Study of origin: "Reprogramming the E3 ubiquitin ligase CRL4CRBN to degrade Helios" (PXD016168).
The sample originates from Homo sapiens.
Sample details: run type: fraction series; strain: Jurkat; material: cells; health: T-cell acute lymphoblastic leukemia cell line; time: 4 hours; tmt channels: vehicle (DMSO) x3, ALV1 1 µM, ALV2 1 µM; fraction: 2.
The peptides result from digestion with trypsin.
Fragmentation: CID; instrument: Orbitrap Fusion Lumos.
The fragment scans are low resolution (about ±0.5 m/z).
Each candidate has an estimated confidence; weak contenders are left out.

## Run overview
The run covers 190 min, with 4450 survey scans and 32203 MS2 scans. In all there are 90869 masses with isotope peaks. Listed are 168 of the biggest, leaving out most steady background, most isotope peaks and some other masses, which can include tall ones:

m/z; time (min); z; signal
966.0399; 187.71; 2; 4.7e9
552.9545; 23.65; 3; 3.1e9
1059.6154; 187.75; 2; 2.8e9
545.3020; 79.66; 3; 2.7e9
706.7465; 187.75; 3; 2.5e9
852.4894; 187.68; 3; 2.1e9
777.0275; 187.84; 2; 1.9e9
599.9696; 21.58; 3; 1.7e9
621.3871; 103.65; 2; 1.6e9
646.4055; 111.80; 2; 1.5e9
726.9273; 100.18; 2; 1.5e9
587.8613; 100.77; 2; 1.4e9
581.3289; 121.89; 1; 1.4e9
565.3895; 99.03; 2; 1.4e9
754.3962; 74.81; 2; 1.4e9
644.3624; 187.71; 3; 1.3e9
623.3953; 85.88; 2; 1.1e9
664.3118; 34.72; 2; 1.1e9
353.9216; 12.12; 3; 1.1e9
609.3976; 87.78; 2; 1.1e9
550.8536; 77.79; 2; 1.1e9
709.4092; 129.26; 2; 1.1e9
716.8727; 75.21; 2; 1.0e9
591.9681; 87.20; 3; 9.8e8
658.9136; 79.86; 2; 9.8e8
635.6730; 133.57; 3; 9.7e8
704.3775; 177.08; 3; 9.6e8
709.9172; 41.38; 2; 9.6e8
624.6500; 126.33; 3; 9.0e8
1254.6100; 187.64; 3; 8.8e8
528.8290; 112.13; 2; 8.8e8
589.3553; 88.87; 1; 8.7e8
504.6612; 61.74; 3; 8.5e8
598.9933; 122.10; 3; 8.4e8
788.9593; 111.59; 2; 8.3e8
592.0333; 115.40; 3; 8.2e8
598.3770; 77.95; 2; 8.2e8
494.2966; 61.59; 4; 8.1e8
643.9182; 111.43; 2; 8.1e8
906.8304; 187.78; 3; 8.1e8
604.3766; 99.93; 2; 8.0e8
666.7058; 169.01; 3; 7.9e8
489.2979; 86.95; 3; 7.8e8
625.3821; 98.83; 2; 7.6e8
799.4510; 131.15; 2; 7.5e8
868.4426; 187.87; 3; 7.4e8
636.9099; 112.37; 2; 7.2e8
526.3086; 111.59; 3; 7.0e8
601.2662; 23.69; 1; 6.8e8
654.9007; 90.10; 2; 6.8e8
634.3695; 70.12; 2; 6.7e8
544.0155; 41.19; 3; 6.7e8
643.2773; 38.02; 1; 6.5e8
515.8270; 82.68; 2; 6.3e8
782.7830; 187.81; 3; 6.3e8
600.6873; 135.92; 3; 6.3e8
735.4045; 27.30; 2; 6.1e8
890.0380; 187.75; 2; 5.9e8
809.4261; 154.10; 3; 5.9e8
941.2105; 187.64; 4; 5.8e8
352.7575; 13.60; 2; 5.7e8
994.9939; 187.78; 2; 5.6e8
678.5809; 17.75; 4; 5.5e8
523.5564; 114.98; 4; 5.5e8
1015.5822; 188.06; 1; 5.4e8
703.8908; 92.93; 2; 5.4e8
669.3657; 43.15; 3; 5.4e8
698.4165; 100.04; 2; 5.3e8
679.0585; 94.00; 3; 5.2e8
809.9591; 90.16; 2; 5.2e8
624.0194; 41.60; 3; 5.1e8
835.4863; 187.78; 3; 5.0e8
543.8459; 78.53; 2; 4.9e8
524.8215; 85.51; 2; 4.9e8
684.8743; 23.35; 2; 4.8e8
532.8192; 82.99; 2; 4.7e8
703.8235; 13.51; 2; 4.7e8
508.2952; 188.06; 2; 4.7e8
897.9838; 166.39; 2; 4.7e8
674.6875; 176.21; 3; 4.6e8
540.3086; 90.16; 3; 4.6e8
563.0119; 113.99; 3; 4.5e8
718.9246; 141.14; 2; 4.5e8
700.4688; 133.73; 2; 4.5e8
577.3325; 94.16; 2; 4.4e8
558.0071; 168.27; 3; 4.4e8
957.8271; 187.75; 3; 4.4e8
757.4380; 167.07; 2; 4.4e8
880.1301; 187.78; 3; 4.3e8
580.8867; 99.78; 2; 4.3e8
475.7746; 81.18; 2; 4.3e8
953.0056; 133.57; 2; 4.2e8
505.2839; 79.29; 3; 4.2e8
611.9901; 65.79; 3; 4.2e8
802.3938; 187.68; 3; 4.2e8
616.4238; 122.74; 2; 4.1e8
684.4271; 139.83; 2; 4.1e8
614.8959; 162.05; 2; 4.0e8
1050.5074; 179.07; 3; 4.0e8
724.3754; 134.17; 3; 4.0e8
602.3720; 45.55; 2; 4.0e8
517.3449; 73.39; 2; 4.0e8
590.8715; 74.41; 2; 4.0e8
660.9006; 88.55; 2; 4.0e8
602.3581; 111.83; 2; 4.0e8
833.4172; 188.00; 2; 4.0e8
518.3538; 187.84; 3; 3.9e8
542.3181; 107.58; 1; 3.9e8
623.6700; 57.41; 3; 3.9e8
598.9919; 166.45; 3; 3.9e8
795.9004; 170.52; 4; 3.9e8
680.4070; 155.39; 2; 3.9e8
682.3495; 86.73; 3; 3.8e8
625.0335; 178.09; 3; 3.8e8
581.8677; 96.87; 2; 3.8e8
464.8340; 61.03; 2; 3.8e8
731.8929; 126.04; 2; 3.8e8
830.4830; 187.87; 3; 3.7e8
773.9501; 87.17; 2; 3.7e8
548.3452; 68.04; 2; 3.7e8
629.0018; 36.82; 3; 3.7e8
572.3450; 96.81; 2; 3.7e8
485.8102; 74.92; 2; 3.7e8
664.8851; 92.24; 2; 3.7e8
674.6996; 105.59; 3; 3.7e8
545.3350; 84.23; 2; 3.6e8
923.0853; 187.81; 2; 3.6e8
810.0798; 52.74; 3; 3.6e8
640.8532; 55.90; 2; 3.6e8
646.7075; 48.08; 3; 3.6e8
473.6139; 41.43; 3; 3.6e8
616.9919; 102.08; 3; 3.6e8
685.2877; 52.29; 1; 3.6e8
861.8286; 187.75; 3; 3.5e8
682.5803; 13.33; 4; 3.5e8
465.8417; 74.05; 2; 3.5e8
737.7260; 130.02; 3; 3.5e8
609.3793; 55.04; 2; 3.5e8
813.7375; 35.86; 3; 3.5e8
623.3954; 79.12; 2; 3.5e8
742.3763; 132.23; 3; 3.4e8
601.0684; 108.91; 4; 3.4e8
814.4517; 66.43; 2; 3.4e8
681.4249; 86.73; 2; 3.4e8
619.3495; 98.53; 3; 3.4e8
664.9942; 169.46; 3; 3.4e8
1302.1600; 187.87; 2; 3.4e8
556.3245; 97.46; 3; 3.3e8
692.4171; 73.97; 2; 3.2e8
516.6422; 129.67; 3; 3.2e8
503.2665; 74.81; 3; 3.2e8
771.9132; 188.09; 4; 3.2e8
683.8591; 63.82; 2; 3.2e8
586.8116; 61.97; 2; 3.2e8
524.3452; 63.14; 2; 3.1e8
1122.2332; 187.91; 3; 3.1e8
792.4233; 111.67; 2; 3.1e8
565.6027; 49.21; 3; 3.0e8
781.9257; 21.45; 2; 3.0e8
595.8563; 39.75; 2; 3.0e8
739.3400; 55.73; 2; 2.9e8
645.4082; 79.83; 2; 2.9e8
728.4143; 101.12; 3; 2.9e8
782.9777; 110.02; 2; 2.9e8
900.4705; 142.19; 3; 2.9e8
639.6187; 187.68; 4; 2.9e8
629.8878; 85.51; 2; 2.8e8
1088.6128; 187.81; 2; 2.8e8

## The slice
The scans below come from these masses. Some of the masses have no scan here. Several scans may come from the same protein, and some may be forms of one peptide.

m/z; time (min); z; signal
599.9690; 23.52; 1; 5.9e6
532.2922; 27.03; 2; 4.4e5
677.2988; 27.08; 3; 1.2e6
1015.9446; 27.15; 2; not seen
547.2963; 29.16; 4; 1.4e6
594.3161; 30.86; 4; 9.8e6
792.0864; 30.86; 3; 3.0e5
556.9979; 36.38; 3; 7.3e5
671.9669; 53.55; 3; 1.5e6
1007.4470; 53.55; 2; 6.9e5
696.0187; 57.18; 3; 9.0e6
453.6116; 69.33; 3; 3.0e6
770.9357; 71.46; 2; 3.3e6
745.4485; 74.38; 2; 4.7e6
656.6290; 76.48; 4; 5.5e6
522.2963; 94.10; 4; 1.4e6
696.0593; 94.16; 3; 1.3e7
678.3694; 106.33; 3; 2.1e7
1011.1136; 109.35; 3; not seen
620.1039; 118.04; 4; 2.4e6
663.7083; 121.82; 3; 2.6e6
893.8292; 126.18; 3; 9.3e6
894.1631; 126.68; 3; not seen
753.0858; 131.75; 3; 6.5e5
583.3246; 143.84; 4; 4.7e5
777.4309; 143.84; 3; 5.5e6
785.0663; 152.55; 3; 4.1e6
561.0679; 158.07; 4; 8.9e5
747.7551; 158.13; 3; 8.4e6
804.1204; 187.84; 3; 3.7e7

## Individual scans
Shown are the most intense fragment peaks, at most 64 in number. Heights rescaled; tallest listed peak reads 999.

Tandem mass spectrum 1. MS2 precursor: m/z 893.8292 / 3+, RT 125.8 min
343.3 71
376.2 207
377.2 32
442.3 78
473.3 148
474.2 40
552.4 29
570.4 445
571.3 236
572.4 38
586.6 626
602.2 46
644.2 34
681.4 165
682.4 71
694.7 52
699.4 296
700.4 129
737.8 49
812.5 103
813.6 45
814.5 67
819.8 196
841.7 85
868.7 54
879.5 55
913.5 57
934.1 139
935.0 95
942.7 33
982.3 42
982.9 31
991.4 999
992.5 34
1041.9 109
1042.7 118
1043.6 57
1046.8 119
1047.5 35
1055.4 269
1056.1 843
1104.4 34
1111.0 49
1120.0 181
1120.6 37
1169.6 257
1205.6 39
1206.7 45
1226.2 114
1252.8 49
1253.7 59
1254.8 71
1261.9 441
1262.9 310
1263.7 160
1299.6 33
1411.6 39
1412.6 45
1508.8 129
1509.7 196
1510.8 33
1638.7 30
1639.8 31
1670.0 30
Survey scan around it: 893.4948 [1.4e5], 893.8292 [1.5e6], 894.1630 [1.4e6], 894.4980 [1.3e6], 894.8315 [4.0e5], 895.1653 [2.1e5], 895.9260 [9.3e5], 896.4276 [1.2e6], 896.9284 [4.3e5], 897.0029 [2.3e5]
Fragment ions:
376.2	y1
473.3	y2
570.4	y3
814.5	y5
586.6	y6^2
694.7	y8^2
737.8	y9^2
819.8	y10^2
1120.0	y15^2
343.3	b1
442.3	b2
812.5	b5
913.5	b6
1042.7	b7
1205.6	b8
1508.8	b11
552.4	y3-H2O
681.4	b4-H2O or y4-H2O
699.4	y4 or b4
991.4	y13^2 or b13^2
1055.4	b14^2 or y14^2
377.2	y1 isotope
474.2	y2 isotope
813.6	b5 isotope
1043.6	b7 isotope
Top hit: [TMT6plex]-LVEQLTEYSTDK[TMT6plex]DEPPK[TMT6plex] (confidence 0.99)

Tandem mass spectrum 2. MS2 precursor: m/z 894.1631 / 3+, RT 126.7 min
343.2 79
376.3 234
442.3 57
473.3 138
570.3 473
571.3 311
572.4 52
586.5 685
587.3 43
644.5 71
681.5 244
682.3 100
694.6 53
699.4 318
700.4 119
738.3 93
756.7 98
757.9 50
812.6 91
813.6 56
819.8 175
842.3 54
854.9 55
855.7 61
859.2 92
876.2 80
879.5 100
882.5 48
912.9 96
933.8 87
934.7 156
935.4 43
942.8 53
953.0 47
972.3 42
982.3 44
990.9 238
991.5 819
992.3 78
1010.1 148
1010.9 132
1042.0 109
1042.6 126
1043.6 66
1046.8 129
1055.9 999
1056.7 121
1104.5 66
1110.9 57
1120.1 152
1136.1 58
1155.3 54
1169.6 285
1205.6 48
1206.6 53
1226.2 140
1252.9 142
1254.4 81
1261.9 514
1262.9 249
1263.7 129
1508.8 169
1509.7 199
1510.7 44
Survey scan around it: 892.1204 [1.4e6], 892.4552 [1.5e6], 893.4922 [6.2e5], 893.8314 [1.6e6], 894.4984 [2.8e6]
Fragment ions:
376.3	y1
473.3	y2
570.3	y3
586.5	y6^2
694.6	y8^2
738.3	y9^2
819.8	y10^2
934.7	y12^2
1120.1	y15^2
1169.6	y16^2
343.2	b1
442.3	b2
812.6	b5
1042.6	b7
1205.6	b8
1508.8	b11
933.8	b12^2
1055.9	b14^2
681.5	b4-H2O or y4-H2O
699.4	y4 or b4
990.9	y13^2 or b13^2
813.6	b5 isotope
1043.6	b7 isotope
1509.7	b11 isotope
Top hit: [TMT6plex]-LVEQLTEYSTDK[TMT6plex]DEPPK[TMT6plex] selected as M+1 (confidence 0.95)

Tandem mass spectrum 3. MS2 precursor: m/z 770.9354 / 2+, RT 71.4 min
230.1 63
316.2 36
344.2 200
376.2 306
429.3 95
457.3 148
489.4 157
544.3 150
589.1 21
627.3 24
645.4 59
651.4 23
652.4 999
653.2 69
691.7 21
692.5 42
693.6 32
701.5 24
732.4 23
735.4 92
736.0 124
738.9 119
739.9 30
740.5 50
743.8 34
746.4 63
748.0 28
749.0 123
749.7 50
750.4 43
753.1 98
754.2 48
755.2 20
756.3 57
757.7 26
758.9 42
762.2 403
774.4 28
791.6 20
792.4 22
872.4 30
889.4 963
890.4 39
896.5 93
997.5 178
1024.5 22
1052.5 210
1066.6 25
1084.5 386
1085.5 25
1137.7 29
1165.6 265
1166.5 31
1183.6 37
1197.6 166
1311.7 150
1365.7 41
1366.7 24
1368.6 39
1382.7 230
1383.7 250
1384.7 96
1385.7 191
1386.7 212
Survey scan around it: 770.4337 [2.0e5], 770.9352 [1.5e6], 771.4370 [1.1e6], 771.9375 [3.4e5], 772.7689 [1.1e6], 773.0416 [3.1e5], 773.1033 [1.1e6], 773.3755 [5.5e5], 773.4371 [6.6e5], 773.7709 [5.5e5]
Fragment ions:
376.2	y1
489.4	y2
652.4	y3
896.5	y5
997.5	y6
1084.5	y7
1197.6	y8
344.2	b1
457.3	b2
544.3	b3
645.4	b4
774.4	b5
889.4	b6
1052.5	b7
1165.6	b8
750.4	y4-NH3
1066.6	y7-H2O
627.3	b4-H2O
756.3	b5-H2O
872.4	b6-NH3
316.2	a1
429.3	a2
746.4	a5
1024.5	a7
1137.7	a8
762.2	precursor-H2O^2
890.4	b6 isotope
1085.5	y7 isotope
1166.5	b8 isotope
Top hit: [TMT6plex]-NLSTEDYIK[TMT6plex] (confidence 0.99)

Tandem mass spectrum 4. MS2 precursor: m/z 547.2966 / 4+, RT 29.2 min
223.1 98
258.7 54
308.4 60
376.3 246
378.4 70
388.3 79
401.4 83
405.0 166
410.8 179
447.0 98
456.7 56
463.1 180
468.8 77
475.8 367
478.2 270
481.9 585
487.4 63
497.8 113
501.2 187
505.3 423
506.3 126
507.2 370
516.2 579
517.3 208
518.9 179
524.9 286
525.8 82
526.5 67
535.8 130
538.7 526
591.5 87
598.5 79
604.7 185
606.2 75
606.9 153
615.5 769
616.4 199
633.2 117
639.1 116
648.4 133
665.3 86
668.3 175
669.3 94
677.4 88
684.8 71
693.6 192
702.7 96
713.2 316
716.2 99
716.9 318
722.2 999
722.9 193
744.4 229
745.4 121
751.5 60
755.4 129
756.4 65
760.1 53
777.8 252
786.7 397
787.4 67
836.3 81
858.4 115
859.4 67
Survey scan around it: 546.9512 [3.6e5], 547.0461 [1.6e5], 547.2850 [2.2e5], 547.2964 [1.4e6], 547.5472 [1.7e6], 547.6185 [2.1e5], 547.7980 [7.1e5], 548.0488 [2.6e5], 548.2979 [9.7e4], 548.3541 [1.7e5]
Fragment ions:
376.3	y1
505.3	y2
668.3	y3
755.4	y4
378.4	y4^2
447.0	y5^2
615.5	y8^2
665.3	y9^2
693.6	y10^2
722.2	y11^2
481.9	y11^3
786.7	y12^2
524.9	y12^3
388.3	b2
516.2	b3
258.7	b3^2
744.4	b5
858.4	b7
591.5	b10^2
760.1	b13^2
507.2	b13^3
538.7	b9-H2O^2
506.3	y2 isotope
517.3	b3 isotope
669.3	y3 isotope
745.4	b5 isotope
756.4	y4 isotope
859.4	b7 isotope
Top hit: [TMT6plex]-SAQVEGGVHSLHSYEK[TMT6plex] (confidence 0.99)

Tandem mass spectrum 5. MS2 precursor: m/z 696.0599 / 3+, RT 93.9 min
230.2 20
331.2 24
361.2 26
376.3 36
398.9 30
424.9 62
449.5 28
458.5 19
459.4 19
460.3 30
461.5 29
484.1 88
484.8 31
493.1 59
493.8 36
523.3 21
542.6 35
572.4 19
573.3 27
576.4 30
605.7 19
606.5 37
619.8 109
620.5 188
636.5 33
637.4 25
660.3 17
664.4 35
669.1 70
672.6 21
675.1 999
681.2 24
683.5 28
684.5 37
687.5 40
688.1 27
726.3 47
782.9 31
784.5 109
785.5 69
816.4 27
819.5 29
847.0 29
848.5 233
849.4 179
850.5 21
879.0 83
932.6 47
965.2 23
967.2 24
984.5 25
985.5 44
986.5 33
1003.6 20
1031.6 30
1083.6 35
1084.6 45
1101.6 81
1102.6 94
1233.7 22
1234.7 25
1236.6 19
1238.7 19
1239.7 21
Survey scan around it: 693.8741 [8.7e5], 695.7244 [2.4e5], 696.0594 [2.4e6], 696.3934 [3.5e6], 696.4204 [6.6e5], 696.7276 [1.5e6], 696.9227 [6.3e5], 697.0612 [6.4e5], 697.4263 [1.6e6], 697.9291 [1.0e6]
Fragment ions:
376.3	y1
523.3	y2
636.5	y3
848.5	y5
985.5	y6
1084.6	y7
331.2	b1
1101.6	b9
1238.7	b10
619.8	b10^2
683.5	b5-H2O
984.5	b8-H2O
1083.6	b9-H2O
986.5	y6 isotope
Top hit: [TMT6plex]-TPSVSLTSVHPDLM[Oxidation]K[TMT6plex] (confidence 0.99)

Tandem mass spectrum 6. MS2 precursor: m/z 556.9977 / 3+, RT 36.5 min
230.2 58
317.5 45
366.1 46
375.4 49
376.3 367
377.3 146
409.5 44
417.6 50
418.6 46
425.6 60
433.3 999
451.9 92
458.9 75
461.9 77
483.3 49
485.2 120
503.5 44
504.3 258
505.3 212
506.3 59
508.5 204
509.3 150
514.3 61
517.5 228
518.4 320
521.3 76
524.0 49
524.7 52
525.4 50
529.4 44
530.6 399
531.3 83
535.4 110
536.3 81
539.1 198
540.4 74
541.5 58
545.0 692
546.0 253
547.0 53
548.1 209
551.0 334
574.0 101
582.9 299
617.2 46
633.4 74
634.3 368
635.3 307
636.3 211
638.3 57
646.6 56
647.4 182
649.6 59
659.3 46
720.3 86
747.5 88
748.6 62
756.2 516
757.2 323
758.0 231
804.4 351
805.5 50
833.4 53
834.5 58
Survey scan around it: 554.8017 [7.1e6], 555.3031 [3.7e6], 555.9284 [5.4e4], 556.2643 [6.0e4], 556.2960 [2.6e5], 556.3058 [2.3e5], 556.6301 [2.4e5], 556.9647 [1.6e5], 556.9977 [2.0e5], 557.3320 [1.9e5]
Fragment ions:
376.3	y1
634.3	y3
747.5	y4
804.4	y5
433.3	b3^2
461.9	b4^2
518.4	b5^2
582.9	b6^2
647.4	b7^2
574.0	b6-H2O^2
551.0	precursor-H2O^3
805.5	y5 isotope
Top hit: [TMT6plex]-K[TMT6plex]YN[Deamidated]GLEEK[TMT6plex] (confidence 0.95)

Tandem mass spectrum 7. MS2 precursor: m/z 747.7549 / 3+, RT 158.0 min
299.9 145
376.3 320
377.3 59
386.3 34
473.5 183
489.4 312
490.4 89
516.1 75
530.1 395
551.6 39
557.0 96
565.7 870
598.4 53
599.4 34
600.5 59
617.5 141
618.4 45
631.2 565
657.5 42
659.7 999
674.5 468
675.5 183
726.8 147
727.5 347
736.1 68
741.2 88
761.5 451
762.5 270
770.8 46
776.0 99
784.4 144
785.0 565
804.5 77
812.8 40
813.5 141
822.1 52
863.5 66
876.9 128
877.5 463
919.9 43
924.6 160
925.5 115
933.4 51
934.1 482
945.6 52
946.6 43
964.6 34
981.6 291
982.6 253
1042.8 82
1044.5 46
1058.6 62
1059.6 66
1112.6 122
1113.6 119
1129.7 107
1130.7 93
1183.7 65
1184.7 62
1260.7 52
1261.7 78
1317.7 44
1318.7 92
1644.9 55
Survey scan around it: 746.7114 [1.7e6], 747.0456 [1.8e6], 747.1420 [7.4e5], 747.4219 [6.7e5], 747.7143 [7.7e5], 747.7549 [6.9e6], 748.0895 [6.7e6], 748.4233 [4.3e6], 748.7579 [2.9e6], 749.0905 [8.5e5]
Fragment ions:
376.3	y1
489.4	y2
617.5	y3
674.5	y4
761.5	y5
924.6	y6
981.6	y7
1112.6	y8
1183.7	y9
386.3	b1
598.4	b3
299.9	b3^2
945.6	b6
473.5	b6^2
1058.6	b7
530.1	b7^2
1129.7	b8
565.7	b8^2
1260.7	b9
631.2	b9^2
1317.7	b10
659.7	b10^2
741.2	b11^2
784.4	b12^2
812.8	b13^2
876.9	b14^2
933.4	b15^2
600.5	y3-NH3
657.5	y4-NH3
964.6	y7-NH3
557.0	y8^2 or b8-NH3^2
377.3	y1 isotope
490.4	y2 isotope
618.4	y3 isotope
675.5	y4 isotope
762.5	y5 isotope
925.5	y6 isotope
1130.7	b8 isotope
Top hit: [TMT6plex]-RPDLYALAMGYSGQLK[TMT6plex] (confidence 0.99)

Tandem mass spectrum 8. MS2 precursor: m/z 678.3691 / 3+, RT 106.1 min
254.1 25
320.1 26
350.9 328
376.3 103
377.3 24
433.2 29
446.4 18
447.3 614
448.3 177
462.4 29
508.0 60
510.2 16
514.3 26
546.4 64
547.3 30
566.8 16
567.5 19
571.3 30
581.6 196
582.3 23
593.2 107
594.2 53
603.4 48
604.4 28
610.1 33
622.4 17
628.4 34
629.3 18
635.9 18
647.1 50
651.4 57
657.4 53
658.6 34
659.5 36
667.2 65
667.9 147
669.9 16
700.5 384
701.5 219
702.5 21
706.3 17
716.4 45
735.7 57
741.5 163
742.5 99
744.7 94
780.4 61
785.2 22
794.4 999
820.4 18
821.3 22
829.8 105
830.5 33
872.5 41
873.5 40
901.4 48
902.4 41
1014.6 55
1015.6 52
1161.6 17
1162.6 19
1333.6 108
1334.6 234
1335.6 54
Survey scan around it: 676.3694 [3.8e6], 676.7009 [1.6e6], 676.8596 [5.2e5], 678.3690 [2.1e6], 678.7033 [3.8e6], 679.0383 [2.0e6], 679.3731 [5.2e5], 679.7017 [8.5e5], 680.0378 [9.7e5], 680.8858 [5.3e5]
Fragment ions:
376.3	y1
447.3	y2
546.4	y3
603.4	y4
700.5	y5
350.9	y5^2
872.5	y7
647.1	y10^2
514.3	b3
628.4	b4
741.5	b5
901.4	b6
1014.6	b7
508.0	b7^2
1161.6	b8
581.6	b8^2
1333.6	b10
744.7	b12^2
794.4	b13^2
829.8	b14^2
377.3	y1 isotope
448.3	y2 isotope
547.3	y3 isotope
629.3	b4 isotope
701.5	y5 isotope
742.5	b5 isotope
Top hit: [TMT6plex]-GNINIC[Carbamidomethyl]LM[Oxidation]GDPGVAK[TMT6plex] (confidence 0.99)

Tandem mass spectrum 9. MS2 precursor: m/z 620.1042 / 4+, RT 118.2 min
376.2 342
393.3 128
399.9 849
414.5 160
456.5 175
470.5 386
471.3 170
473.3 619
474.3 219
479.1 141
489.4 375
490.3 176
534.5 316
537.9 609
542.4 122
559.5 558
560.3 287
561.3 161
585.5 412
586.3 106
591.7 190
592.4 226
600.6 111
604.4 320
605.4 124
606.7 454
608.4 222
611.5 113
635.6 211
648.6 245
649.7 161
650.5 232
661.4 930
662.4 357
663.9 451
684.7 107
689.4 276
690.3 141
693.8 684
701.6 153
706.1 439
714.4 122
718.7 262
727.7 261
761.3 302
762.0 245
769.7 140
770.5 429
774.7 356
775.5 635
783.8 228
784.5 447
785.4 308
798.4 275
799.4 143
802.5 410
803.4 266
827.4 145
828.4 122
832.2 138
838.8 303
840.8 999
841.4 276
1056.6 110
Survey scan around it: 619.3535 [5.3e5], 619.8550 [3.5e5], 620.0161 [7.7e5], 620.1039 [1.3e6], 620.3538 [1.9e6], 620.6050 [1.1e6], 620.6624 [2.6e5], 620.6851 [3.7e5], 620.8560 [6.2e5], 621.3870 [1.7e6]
Fragment ions:
376.2	y1
489.4	y2
604.4	y3
661.4	y4
798.4	y5
399.9	y5^2
456.5	y6^2
648.6	y10^2
706.1	y11^2
838.8	y13^2
559.5	y13^3
542.4	b3
689.4	b4
802.5	b5
534.5	b7^2
635.6	b9^2
727.7	b11^2
840.8	b13^2
606.7	b14^3
663.9	b16^3
471.3	y11^3 or y2-H2O
605.4	y3 isotope
662.4	y4 isotope
690.3	b4 isotope
799.4	y5 isotope
803.4	b5 isotope
Top hit: [TMT6plex]-AIQFLHQDSPSLIHGDIK[TMT6plex] (confidence 0.99)

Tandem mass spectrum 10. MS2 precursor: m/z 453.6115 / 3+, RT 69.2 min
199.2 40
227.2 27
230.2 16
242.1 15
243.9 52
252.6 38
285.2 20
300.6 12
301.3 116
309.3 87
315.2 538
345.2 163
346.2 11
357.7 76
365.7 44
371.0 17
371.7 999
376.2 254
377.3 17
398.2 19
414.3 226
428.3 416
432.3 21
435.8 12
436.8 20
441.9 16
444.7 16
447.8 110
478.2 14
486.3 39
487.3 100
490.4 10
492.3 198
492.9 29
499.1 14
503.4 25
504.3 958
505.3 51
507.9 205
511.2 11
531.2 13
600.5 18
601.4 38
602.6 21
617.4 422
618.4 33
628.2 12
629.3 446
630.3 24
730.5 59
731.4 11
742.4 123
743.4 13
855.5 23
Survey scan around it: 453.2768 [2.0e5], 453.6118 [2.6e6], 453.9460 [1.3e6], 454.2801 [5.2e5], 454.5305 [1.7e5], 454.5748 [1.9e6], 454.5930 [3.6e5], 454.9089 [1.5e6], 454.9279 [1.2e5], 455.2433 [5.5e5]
Fragment ions:
376.2	y1
504.3	y2
252.6	y2^2
617.4	y3
309.3	y3^2
730.5	y4
365.7	y4^2
507.9	y6^2
345.2	b1
492.3	b2
629.3	b3
315.2	b3^2
742.4	b4
371.7	b4^2
855.5	b5
428.3	b5^2
486.3	y2-H2O
487.3	y2-NH3
601.4	a3
447.8	precursor-H2O^3
377.3	y1 isotope
505.3	y2 isotope
618.4	y3 isotope
630.3	b3 isotope
731.4	y4 isotope
743.4	b4 isotope
Top hit: [TMT6plex]-DFHLIQK[TMT6plex] (confidence 0.99)

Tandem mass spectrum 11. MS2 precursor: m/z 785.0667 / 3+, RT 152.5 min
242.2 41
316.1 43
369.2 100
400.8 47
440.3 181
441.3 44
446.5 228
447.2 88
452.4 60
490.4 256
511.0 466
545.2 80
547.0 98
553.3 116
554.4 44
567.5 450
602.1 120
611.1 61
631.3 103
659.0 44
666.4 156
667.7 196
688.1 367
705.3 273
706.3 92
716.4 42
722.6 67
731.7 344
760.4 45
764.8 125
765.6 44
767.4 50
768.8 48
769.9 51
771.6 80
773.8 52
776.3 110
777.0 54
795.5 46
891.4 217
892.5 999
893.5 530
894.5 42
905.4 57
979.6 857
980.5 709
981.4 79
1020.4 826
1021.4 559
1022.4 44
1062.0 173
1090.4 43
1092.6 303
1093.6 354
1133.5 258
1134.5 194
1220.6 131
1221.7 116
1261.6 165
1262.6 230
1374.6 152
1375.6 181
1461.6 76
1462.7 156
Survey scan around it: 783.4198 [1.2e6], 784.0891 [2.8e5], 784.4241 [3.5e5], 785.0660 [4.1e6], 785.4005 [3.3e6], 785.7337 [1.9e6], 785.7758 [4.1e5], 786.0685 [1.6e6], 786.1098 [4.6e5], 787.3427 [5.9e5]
Fragment ions:
369.2	y3
440.3	y4
553.3	y5
666.4	y6
795.5	y7
892.5	y8
447.2	y8^2
979.6	y9
490.4	y9^2
1092.6	y10
547.0	y10^2
1220.6	y11
611.1	y11^2
667.7	y12^2
1462.7	y13
905.4	y15^2
545.2	b3
705.3	b4
891.4	b5
1020.4	b6
511.0	b6^2
1133.5	b7
567.5	b7^2
1261.6	b8
631.3	b8^2
1374.6	b9
688.1	b9^2
1461.6	b10
1062.0	b16^2
731.7	b10^2 or y13^2
441.3	y4 isotope
554.4	y5 isotope
706.3	b4 isotope
893.5	y8 isotope
1021.4	b6 isotope
1134.5	b7 isotope
1221.7	y11 isotope
Top hit: [TMT6plex]-AEDC[Carbamidomethyl]WELQISPELLAHGR (confidence 0.99)

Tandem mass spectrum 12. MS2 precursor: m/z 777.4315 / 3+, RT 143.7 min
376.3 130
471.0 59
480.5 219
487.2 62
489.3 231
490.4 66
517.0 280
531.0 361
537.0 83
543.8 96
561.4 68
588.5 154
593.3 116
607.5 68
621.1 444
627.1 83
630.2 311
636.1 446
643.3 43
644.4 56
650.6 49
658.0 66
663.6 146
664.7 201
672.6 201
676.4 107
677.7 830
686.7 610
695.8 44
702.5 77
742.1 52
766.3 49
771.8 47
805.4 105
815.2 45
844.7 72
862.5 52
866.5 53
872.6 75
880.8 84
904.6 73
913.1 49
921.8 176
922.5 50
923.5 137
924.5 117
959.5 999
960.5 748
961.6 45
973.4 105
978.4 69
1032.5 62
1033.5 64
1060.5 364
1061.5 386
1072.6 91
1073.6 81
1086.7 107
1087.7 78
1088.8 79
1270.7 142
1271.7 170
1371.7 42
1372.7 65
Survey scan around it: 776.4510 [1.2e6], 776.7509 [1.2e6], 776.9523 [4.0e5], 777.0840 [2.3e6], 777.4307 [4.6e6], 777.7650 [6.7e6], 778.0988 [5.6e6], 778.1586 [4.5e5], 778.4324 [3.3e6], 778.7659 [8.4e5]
Fragment ions:
376.3	y1
489.3	y2
588.5	y3
702.5	y4
862.5	y5
959.5	y6
480.5	y6^2
1072.6	y7
537.0	y7^2
1270.7	y9
636.1	y9^2
663.6	y15^3
866.5	b5
923.5	b6
1060.5	b7
531.0	b7^2
630.2	b9^2
1371.7	b10
686.7	b10^2
815.2	b12^2
921.8	b14^2
1032.5	a7
490.4	y2 isotope
960.5	y6 isotope
Top hit: [TMT6plex]-LYC[Carbamidomethyl]LSGHPTLPC[Carbamidomethyl]NVLK[TMT6plex] (confidence 0.99)

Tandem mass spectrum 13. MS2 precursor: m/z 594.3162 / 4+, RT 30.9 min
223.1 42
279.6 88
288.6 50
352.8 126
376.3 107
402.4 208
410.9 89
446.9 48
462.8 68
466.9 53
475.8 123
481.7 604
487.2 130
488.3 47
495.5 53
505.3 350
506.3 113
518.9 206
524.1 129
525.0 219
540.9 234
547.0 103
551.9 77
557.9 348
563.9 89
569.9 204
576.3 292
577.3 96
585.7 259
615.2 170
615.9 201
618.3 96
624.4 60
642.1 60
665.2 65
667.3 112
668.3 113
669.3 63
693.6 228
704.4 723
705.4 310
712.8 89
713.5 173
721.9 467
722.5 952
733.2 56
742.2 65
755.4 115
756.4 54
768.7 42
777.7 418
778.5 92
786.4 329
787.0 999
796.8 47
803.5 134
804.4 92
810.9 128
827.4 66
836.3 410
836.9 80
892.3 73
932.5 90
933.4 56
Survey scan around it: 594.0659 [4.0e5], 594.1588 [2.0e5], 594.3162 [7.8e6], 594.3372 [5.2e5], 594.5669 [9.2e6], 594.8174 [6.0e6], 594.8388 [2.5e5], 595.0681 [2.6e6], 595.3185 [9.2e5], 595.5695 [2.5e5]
Compared with scan 4, this peptide measures about 188.08 Da heavier. The peaks in common include scan 4's y1, y3, y4, y5^2, y10^2, y11^2, y11^3 and y12^2. Moved by the same mass: scan 4's b2 to 576.3 (b4 here), b3 to 704.4 (b5 here), b5 to 932.5 (b7 here).
Fragment ions:
376.3	y1
668.3	y3
755.4	y4
892.3	y5
446.9	y5^2
547.0	y7^2
693.6	y10^2
721.9	y11^2
481.7	y11^3
786.4	y12^2
836.3	y13^2
557.9	y13^3
576.3	b4
704.4	b5
803.5	b6
932.5	b7
524.1	b9^2
642.1	b11^2
742.2	b13^2
540.9	b14^3
667.3	b17^3
505.3	y2 or b3
577.3	b4 isotope
669.3	y3 isotope
705.4	b5 isotope
756.4	y4 isotope
933.4	b7 isotope
Top hit: [TMT6plex]-TSSAQVEGGVHSLHSYEK[TMT6plex] (confidence 0.99)

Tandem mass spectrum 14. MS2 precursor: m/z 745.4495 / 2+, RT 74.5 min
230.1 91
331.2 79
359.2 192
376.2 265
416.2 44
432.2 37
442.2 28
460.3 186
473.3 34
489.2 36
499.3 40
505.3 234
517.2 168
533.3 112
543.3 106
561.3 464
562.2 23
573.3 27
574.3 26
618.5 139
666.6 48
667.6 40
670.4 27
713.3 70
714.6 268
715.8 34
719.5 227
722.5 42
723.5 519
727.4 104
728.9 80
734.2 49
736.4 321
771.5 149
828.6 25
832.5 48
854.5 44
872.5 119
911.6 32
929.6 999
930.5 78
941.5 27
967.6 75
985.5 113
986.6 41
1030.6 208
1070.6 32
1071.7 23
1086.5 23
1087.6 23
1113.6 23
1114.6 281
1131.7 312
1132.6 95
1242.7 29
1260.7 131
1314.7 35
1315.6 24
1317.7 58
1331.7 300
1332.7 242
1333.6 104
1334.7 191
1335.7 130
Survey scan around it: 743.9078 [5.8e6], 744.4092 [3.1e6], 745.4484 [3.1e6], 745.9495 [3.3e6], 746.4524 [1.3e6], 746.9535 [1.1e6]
Fragment ions:
376.2	y1
505.3	y2
618.5	y3
719.5	y4
832.5	y5
929.6	y6
1030.6	y7
1131.7	y8
359.2	b1
460.3	b2
561.3	b3
771.5	b5
872.5	b6
985.5	b7
1114.6	b8
911.6	y6-H2O
1113.6	y8-H2O
442.2	b2-H2O
543.3	b3-H2O
854.5	b6-H2O
967.6	b7-H2O
331.2	a1
432.2	a2
533.3	a3
736.4	precursor-H2O^2
562.2	b3 isotope
930.5	y6 isotope
986.6	b7 isotope
1132.6	y8 isotope
Top hit: [TMT6plex]-ETTPLTIEK[TMT6plex] (confidence 0.99)

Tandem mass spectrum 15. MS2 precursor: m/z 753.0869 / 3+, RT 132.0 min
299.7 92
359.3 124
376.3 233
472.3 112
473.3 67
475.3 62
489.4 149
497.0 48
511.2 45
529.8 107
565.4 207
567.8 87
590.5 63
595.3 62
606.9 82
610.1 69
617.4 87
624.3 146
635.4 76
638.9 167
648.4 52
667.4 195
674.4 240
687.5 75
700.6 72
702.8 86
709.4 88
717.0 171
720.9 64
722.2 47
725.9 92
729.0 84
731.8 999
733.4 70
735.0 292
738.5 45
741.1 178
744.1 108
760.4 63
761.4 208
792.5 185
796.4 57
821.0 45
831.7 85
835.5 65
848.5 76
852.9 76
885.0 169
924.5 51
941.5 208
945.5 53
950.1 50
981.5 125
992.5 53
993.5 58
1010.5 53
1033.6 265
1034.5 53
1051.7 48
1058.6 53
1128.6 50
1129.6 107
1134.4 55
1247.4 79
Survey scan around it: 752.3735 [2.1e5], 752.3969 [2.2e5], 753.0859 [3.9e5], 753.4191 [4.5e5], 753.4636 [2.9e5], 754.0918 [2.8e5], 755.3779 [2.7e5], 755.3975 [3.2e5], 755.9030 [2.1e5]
Compared with scan 7, this peptide measures about 16.00 Da heavier. Shared peaks include that scan's b8, y1, y2, y3, y4, y5, y6 and y7. Moved by the same mass, divided by the ion's charge: that scan's b9^2 to 638.9, b10^2 to 667.4, b12^2 to 792.5, b13^2 to 821.0, b14^2 to 885.0.
Fragment ions:
376.3	y1
489.4	y2
617.4	y3
674.4	y4
761.4	y5
924.5	y6
981.5	y7
1128.6	y8
299.7	b3^2
945.5	b6
1058.6	b7
529.8	b7^2
1129.6	b8
638.9	b9^2
667.4	b10^2
792.5	b12^2
821.0	b13^2
885.0	b14^2
941.5	b15^2
359.3	y1-NH3
472.3	y2-NH3
Top hit: [TMT6plex]-RPDLYALAM[Oxidation]GYSGQLK[TMT6plex] (confidence 0.99)

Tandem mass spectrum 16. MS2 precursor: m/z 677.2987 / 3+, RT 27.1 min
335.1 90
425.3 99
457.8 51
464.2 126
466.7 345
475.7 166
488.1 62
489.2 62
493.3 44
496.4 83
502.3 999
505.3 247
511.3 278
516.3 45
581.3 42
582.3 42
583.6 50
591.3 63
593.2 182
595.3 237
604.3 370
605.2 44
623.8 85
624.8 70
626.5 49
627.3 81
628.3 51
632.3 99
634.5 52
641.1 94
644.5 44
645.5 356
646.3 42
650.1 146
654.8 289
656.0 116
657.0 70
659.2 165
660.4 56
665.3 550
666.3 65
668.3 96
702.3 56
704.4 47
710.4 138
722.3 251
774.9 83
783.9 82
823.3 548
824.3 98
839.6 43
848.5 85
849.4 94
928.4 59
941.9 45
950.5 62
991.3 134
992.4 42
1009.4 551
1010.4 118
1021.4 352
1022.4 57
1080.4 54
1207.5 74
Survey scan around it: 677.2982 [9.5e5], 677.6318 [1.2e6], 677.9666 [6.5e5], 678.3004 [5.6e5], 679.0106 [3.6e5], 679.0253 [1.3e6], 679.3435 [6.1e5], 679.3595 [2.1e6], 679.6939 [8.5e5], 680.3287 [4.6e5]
Fragment ions:
335.1	y2
464.2	y3
593.2	y4
722.3	y5
823.3	y6
1009.4	y7
505.3	y7^2
1080.4	y8
591.3	y9^2
516.3	b3
702.3	b5
849.4	b6
425.3	b6^2
950.5	b7
475.7	b7^2
1021.4	b8
511.3	b8^2
1207.5	b9
604.3	b9^2
654.8	b10^2
783.9	b12^2
848.5	b13^2
928.4	b14^2
991.3	y7-H2O
496.4	y7-H2O^2
627.3	b4-H2O
466.7	b7-H2O^2
502.3	b8-H2O^2
595.3	b9-H2O^2
710.4	b11-H2O^2
774.9	b12-H2O^2
645.5	b4 or b10-H2O^2
824.3	y6 isotope
1010.4	y7 isotope
1022.4	b8 isotope
Top hit: [TMT6plex]-ASQEGM[Oxidation]TAWTEEEC[Carbamidomethyl]R (confidence 0.99)

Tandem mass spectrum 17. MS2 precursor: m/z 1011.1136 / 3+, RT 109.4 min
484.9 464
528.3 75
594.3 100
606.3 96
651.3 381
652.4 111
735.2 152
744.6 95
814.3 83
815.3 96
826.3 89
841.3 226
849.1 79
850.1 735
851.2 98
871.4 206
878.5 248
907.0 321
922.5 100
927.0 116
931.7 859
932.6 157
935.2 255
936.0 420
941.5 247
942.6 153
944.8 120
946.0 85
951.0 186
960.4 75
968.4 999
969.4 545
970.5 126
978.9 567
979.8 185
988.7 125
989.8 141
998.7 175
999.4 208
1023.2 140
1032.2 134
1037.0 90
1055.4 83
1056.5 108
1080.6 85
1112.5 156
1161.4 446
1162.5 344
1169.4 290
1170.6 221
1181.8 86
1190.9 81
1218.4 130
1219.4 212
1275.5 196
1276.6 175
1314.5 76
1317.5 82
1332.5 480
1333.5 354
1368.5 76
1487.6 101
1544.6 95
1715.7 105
Fragment ions: none
Top hit: no peptide assigned

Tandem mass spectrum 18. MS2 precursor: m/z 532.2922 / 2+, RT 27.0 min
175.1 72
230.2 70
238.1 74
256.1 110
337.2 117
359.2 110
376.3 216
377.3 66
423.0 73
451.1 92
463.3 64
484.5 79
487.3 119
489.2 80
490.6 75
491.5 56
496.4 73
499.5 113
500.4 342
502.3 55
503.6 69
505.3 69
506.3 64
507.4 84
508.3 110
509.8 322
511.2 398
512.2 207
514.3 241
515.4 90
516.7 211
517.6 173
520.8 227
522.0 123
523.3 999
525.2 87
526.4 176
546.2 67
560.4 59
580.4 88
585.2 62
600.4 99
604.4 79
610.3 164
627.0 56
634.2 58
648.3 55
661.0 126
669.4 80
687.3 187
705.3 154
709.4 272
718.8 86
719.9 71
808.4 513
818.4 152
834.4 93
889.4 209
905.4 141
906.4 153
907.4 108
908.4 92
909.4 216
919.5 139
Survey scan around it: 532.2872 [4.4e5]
Fragment ions:
175.1	y1
648.3	y6
705.3	y7
359.2	b1
487.3	b3
600.4	b4
687.3	b5
818.4	b6
889.4	b7
669.4	b5-H2O
523.3	precursor-H2O^2
Top hit: [TMT6plex]-EGALSMAR (confidence 0.90)

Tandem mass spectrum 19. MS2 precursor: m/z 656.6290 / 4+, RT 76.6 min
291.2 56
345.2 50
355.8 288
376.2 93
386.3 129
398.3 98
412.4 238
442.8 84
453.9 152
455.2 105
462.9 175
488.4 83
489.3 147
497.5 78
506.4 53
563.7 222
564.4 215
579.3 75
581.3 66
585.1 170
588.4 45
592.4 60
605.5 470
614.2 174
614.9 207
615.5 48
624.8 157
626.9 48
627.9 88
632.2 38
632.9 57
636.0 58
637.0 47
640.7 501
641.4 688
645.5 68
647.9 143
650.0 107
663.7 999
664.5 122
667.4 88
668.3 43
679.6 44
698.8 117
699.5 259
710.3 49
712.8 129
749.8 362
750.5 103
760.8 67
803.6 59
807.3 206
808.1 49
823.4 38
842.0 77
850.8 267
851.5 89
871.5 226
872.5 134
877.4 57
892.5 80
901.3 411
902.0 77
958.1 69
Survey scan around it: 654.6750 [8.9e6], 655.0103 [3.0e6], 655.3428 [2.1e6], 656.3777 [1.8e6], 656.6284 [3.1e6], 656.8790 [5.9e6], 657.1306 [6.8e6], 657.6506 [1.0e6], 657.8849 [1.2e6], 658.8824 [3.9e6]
Fragment ions:
376.2	y1
489.3	y2
588.4	y3
871.5	y6
663.7	y8^2
749.8	y10^2
807.3	y11^2
850.8	y12^2
901.3	y13^2
345.2	b1
581.3	b3
291.2	b3^2
710.3	b4
355.8	b4^2
823.4	b5
412.4	b5^2
462.9	b6^2
506.4	b7^2
563.7	b8^2
614.2	b9^2
650.0	b10^2
641.4	y4-H2O
605.5	b9-H2O^2
640.7	b10-H2O^2
698.8	y9^2 or b11^2
872.5	y6 isotope
Top hit: [TMT6plex]-DVHEITSDTAPK[TMT6plex]PDAVLK[TMT6plex] (confidence 0.99)

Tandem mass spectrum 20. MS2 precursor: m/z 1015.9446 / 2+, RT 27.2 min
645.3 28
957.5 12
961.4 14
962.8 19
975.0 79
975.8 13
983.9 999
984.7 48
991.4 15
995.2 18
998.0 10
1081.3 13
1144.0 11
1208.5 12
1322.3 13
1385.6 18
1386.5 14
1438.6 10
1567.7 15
Fragment ions:
645.3	b4
Top hit: [TMT6plex]-ASQEGM[Oxidation]TAWTEEEC[Carbamidomethyl]R selected as M+1 (confidence 0.55)

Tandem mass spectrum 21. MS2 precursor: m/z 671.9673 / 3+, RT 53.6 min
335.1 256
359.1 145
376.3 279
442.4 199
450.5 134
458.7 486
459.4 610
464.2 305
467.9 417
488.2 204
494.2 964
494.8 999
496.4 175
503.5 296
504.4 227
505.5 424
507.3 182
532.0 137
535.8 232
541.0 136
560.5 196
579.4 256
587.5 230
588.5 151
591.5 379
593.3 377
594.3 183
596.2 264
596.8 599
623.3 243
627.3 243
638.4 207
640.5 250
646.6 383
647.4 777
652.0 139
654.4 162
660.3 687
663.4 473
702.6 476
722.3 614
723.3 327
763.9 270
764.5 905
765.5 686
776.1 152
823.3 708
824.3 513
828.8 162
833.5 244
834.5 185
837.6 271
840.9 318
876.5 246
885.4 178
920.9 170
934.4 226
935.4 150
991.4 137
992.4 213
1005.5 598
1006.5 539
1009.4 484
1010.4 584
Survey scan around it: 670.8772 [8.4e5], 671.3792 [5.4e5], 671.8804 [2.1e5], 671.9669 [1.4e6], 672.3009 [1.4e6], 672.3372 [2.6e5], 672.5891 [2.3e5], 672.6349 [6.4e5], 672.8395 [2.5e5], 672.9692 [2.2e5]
Relative to scan 16, the neutral mass is about 15.99 Da lighter. Recurring here: scan 16's y2, y3, y4, y5, y6, y7, y7^2 and y9^2. Shifted by that mass, divided by the ion's charge: that scan's b6 to 833.5, b7 to 934.4, b7^2 to 467.9, b8 to 1005.5, b8^2 to 503.5.
Fragment ions:
335.1	y2
464.2	y3
593.3	y4
722.3	y5
823.3	y6
1009.4	y7
505.5	y7^2
541.0	y8^2
591.5	y9^2
833.5	b6
934.4	b7
467.9	b7^2
1005.5	b8
503.5	b8^2
596.2	b9^2
776.1	b12^2
992.4	y7-NH3
627.3	b4-H2O
458.7	b7-H2O^2
587.5	b9-H2O^2
488.2	a3
594.3	y4 isotope
723.3	y5 isotope
935.4	b7 isotope
Top hit: [TMT6plex]-ASQEGMTAWTEEEC[Carbamidomethyl]R (confidence 0.99)

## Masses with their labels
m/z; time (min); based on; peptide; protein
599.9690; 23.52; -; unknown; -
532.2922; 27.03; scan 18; [TMT6plex]-EGALSMAR; MYG1
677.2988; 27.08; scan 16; [TMT6plex]-ASQEGM[Oxidation]TAWTEEEC[Carbamidomethyl]R; MIER3
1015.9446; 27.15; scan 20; [TMT6plex]-ASQEGM[Oxidation]TAWTEEEC[Carbamidomethyl]R selected as M+1 (uncertain); MIER3, if the peptide is right
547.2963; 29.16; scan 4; [TMT6plex]-SAQVEGGVHSLHSYEK[TMT6plex]; IMPDH2
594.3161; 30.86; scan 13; [TMT6plex]-TSSAQVEGGVHSLHSYEK[TMT6plex]; IMPDH2
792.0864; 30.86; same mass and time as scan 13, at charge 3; [TMT6plex]-TSSAQVEGGVHSLHSYEK[TMT6plex]; IMPDH2
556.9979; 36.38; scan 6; [TMT6plex]-K[TMT6plex]YN[Deamidated]GLEEK[TMT6plex]; ARID4B
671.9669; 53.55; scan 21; [TMT6plex]-ASQEGMTAWTEEEC[Carbamidomethyl]R; MIER3
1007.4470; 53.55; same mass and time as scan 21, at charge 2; [TMT6plex]-ASQEGMTAWTEEEC[Carbamidomethyl]R; MIER3
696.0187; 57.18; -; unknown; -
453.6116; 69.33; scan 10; [TMT6plex]-DFHLIQK[TMT6plex]; MIER3
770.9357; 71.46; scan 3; [TMT6plex]-NLSTEDYIK[TMT6plex]; THOC2
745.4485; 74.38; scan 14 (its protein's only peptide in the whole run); [TMT6plex]-ETTPLTIEK[TMT6plex]; CCND3 (rests on one peptide)
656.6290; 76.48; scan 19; [TMT6plex]-DVHEITSDTAPK[TMT6plex]PDAVLK[TMT6plex]; ARID4B
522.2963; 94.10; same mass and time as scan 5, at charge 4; [TMT6plex]-TPSVSLTSVHPDLM[Oxidation]K[TMT6plex]; CCZ1
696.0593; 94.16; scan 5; [TMT6plex]-TPSVSLTSVHPDLM[Oxidation]K[TMT6plex]; CCZ1
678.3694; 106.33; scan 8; [TMT6plex]-GNINIC[Carbamidomethyl]LM[Oxidation]GDPGVAK[TMT6plex]; MCM7
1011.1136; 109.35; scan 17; unknown; -
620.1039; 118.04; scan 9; [TMT6plex]-AIQFLHQDSPSLIHGDIK[TMT6plex]; IRAK1
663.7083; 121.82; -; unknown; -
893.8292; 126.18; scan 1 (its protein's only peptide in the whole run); [TMT6plex]-LVEQLTEYSTDK[TMT6plex]DEPPK[TMT6plex]; PARVG (rests on one peptide)
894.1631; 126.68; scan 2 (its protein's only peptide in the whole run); [TMT6plex]-LVEQLTEYSTDK[TMT6plex]DEPPK[TMT6plex] selected as M+1; PARVG (rests on one peptide)
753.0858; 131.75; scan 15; [TMT6plex]-RPDLYALAM[Oxidation]GYSGQLK[TMT6plex]; THOC2
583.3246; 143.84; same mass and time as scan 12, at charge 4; [TMT6plex]-LYC[Carbamidomethyl]LSGHPTLPC[Carbamidomethyl]NVLK[TMT6plex]; INTS9
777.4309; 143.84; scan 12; [TMT6plex]-LYC[Carbamidomethyl]LSGHPTLPC[Carbamidomethyl]NVLK[TMT6plex]; INTS9
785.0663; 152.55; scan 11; [TMT6plex]-AEDC[Carbamidomethyl]WELQISPELLAHGR; KIF22
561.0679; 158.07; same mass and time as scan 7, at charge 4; [TMT6plex]-RPDLYALAMGYSGQLK[TMT6plex]; THOC2
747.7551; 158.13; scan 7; [TMT6plex]-RPDLYALAMGYSGQLK[TMT6plex]; THOC2
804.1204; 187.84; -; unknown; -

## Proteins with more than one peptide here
- Scans 3, 7 and 15: 2 peptides of THO complex subunit 2 (THOC2, Q8NI27). These scans cover residues 787-795 and 1159-1174 of its 1593 residues.
- Scans 4 and 13: 2 peptides of Inosine-5'-monophosphate dehydrogenase 2 (IMPDH2, P12268). These scans cover residues 494-511 of its 514 residues.
- Scans 6 and 19: 2 peptides of AT-rich interactive domain-containing protein 4B (ARID4B, Q4LE39). These scans cover residues 229-246 and 878-885 of its 1312 residues.
- Scans 10, 16 and 21: 2 peptides of Mesoderm induction early response protein 3 (MIER3, Q7Z3K6). These scans cover residues 274-288 and 300-306 of its 550 residues. Scan 20 may belong here too.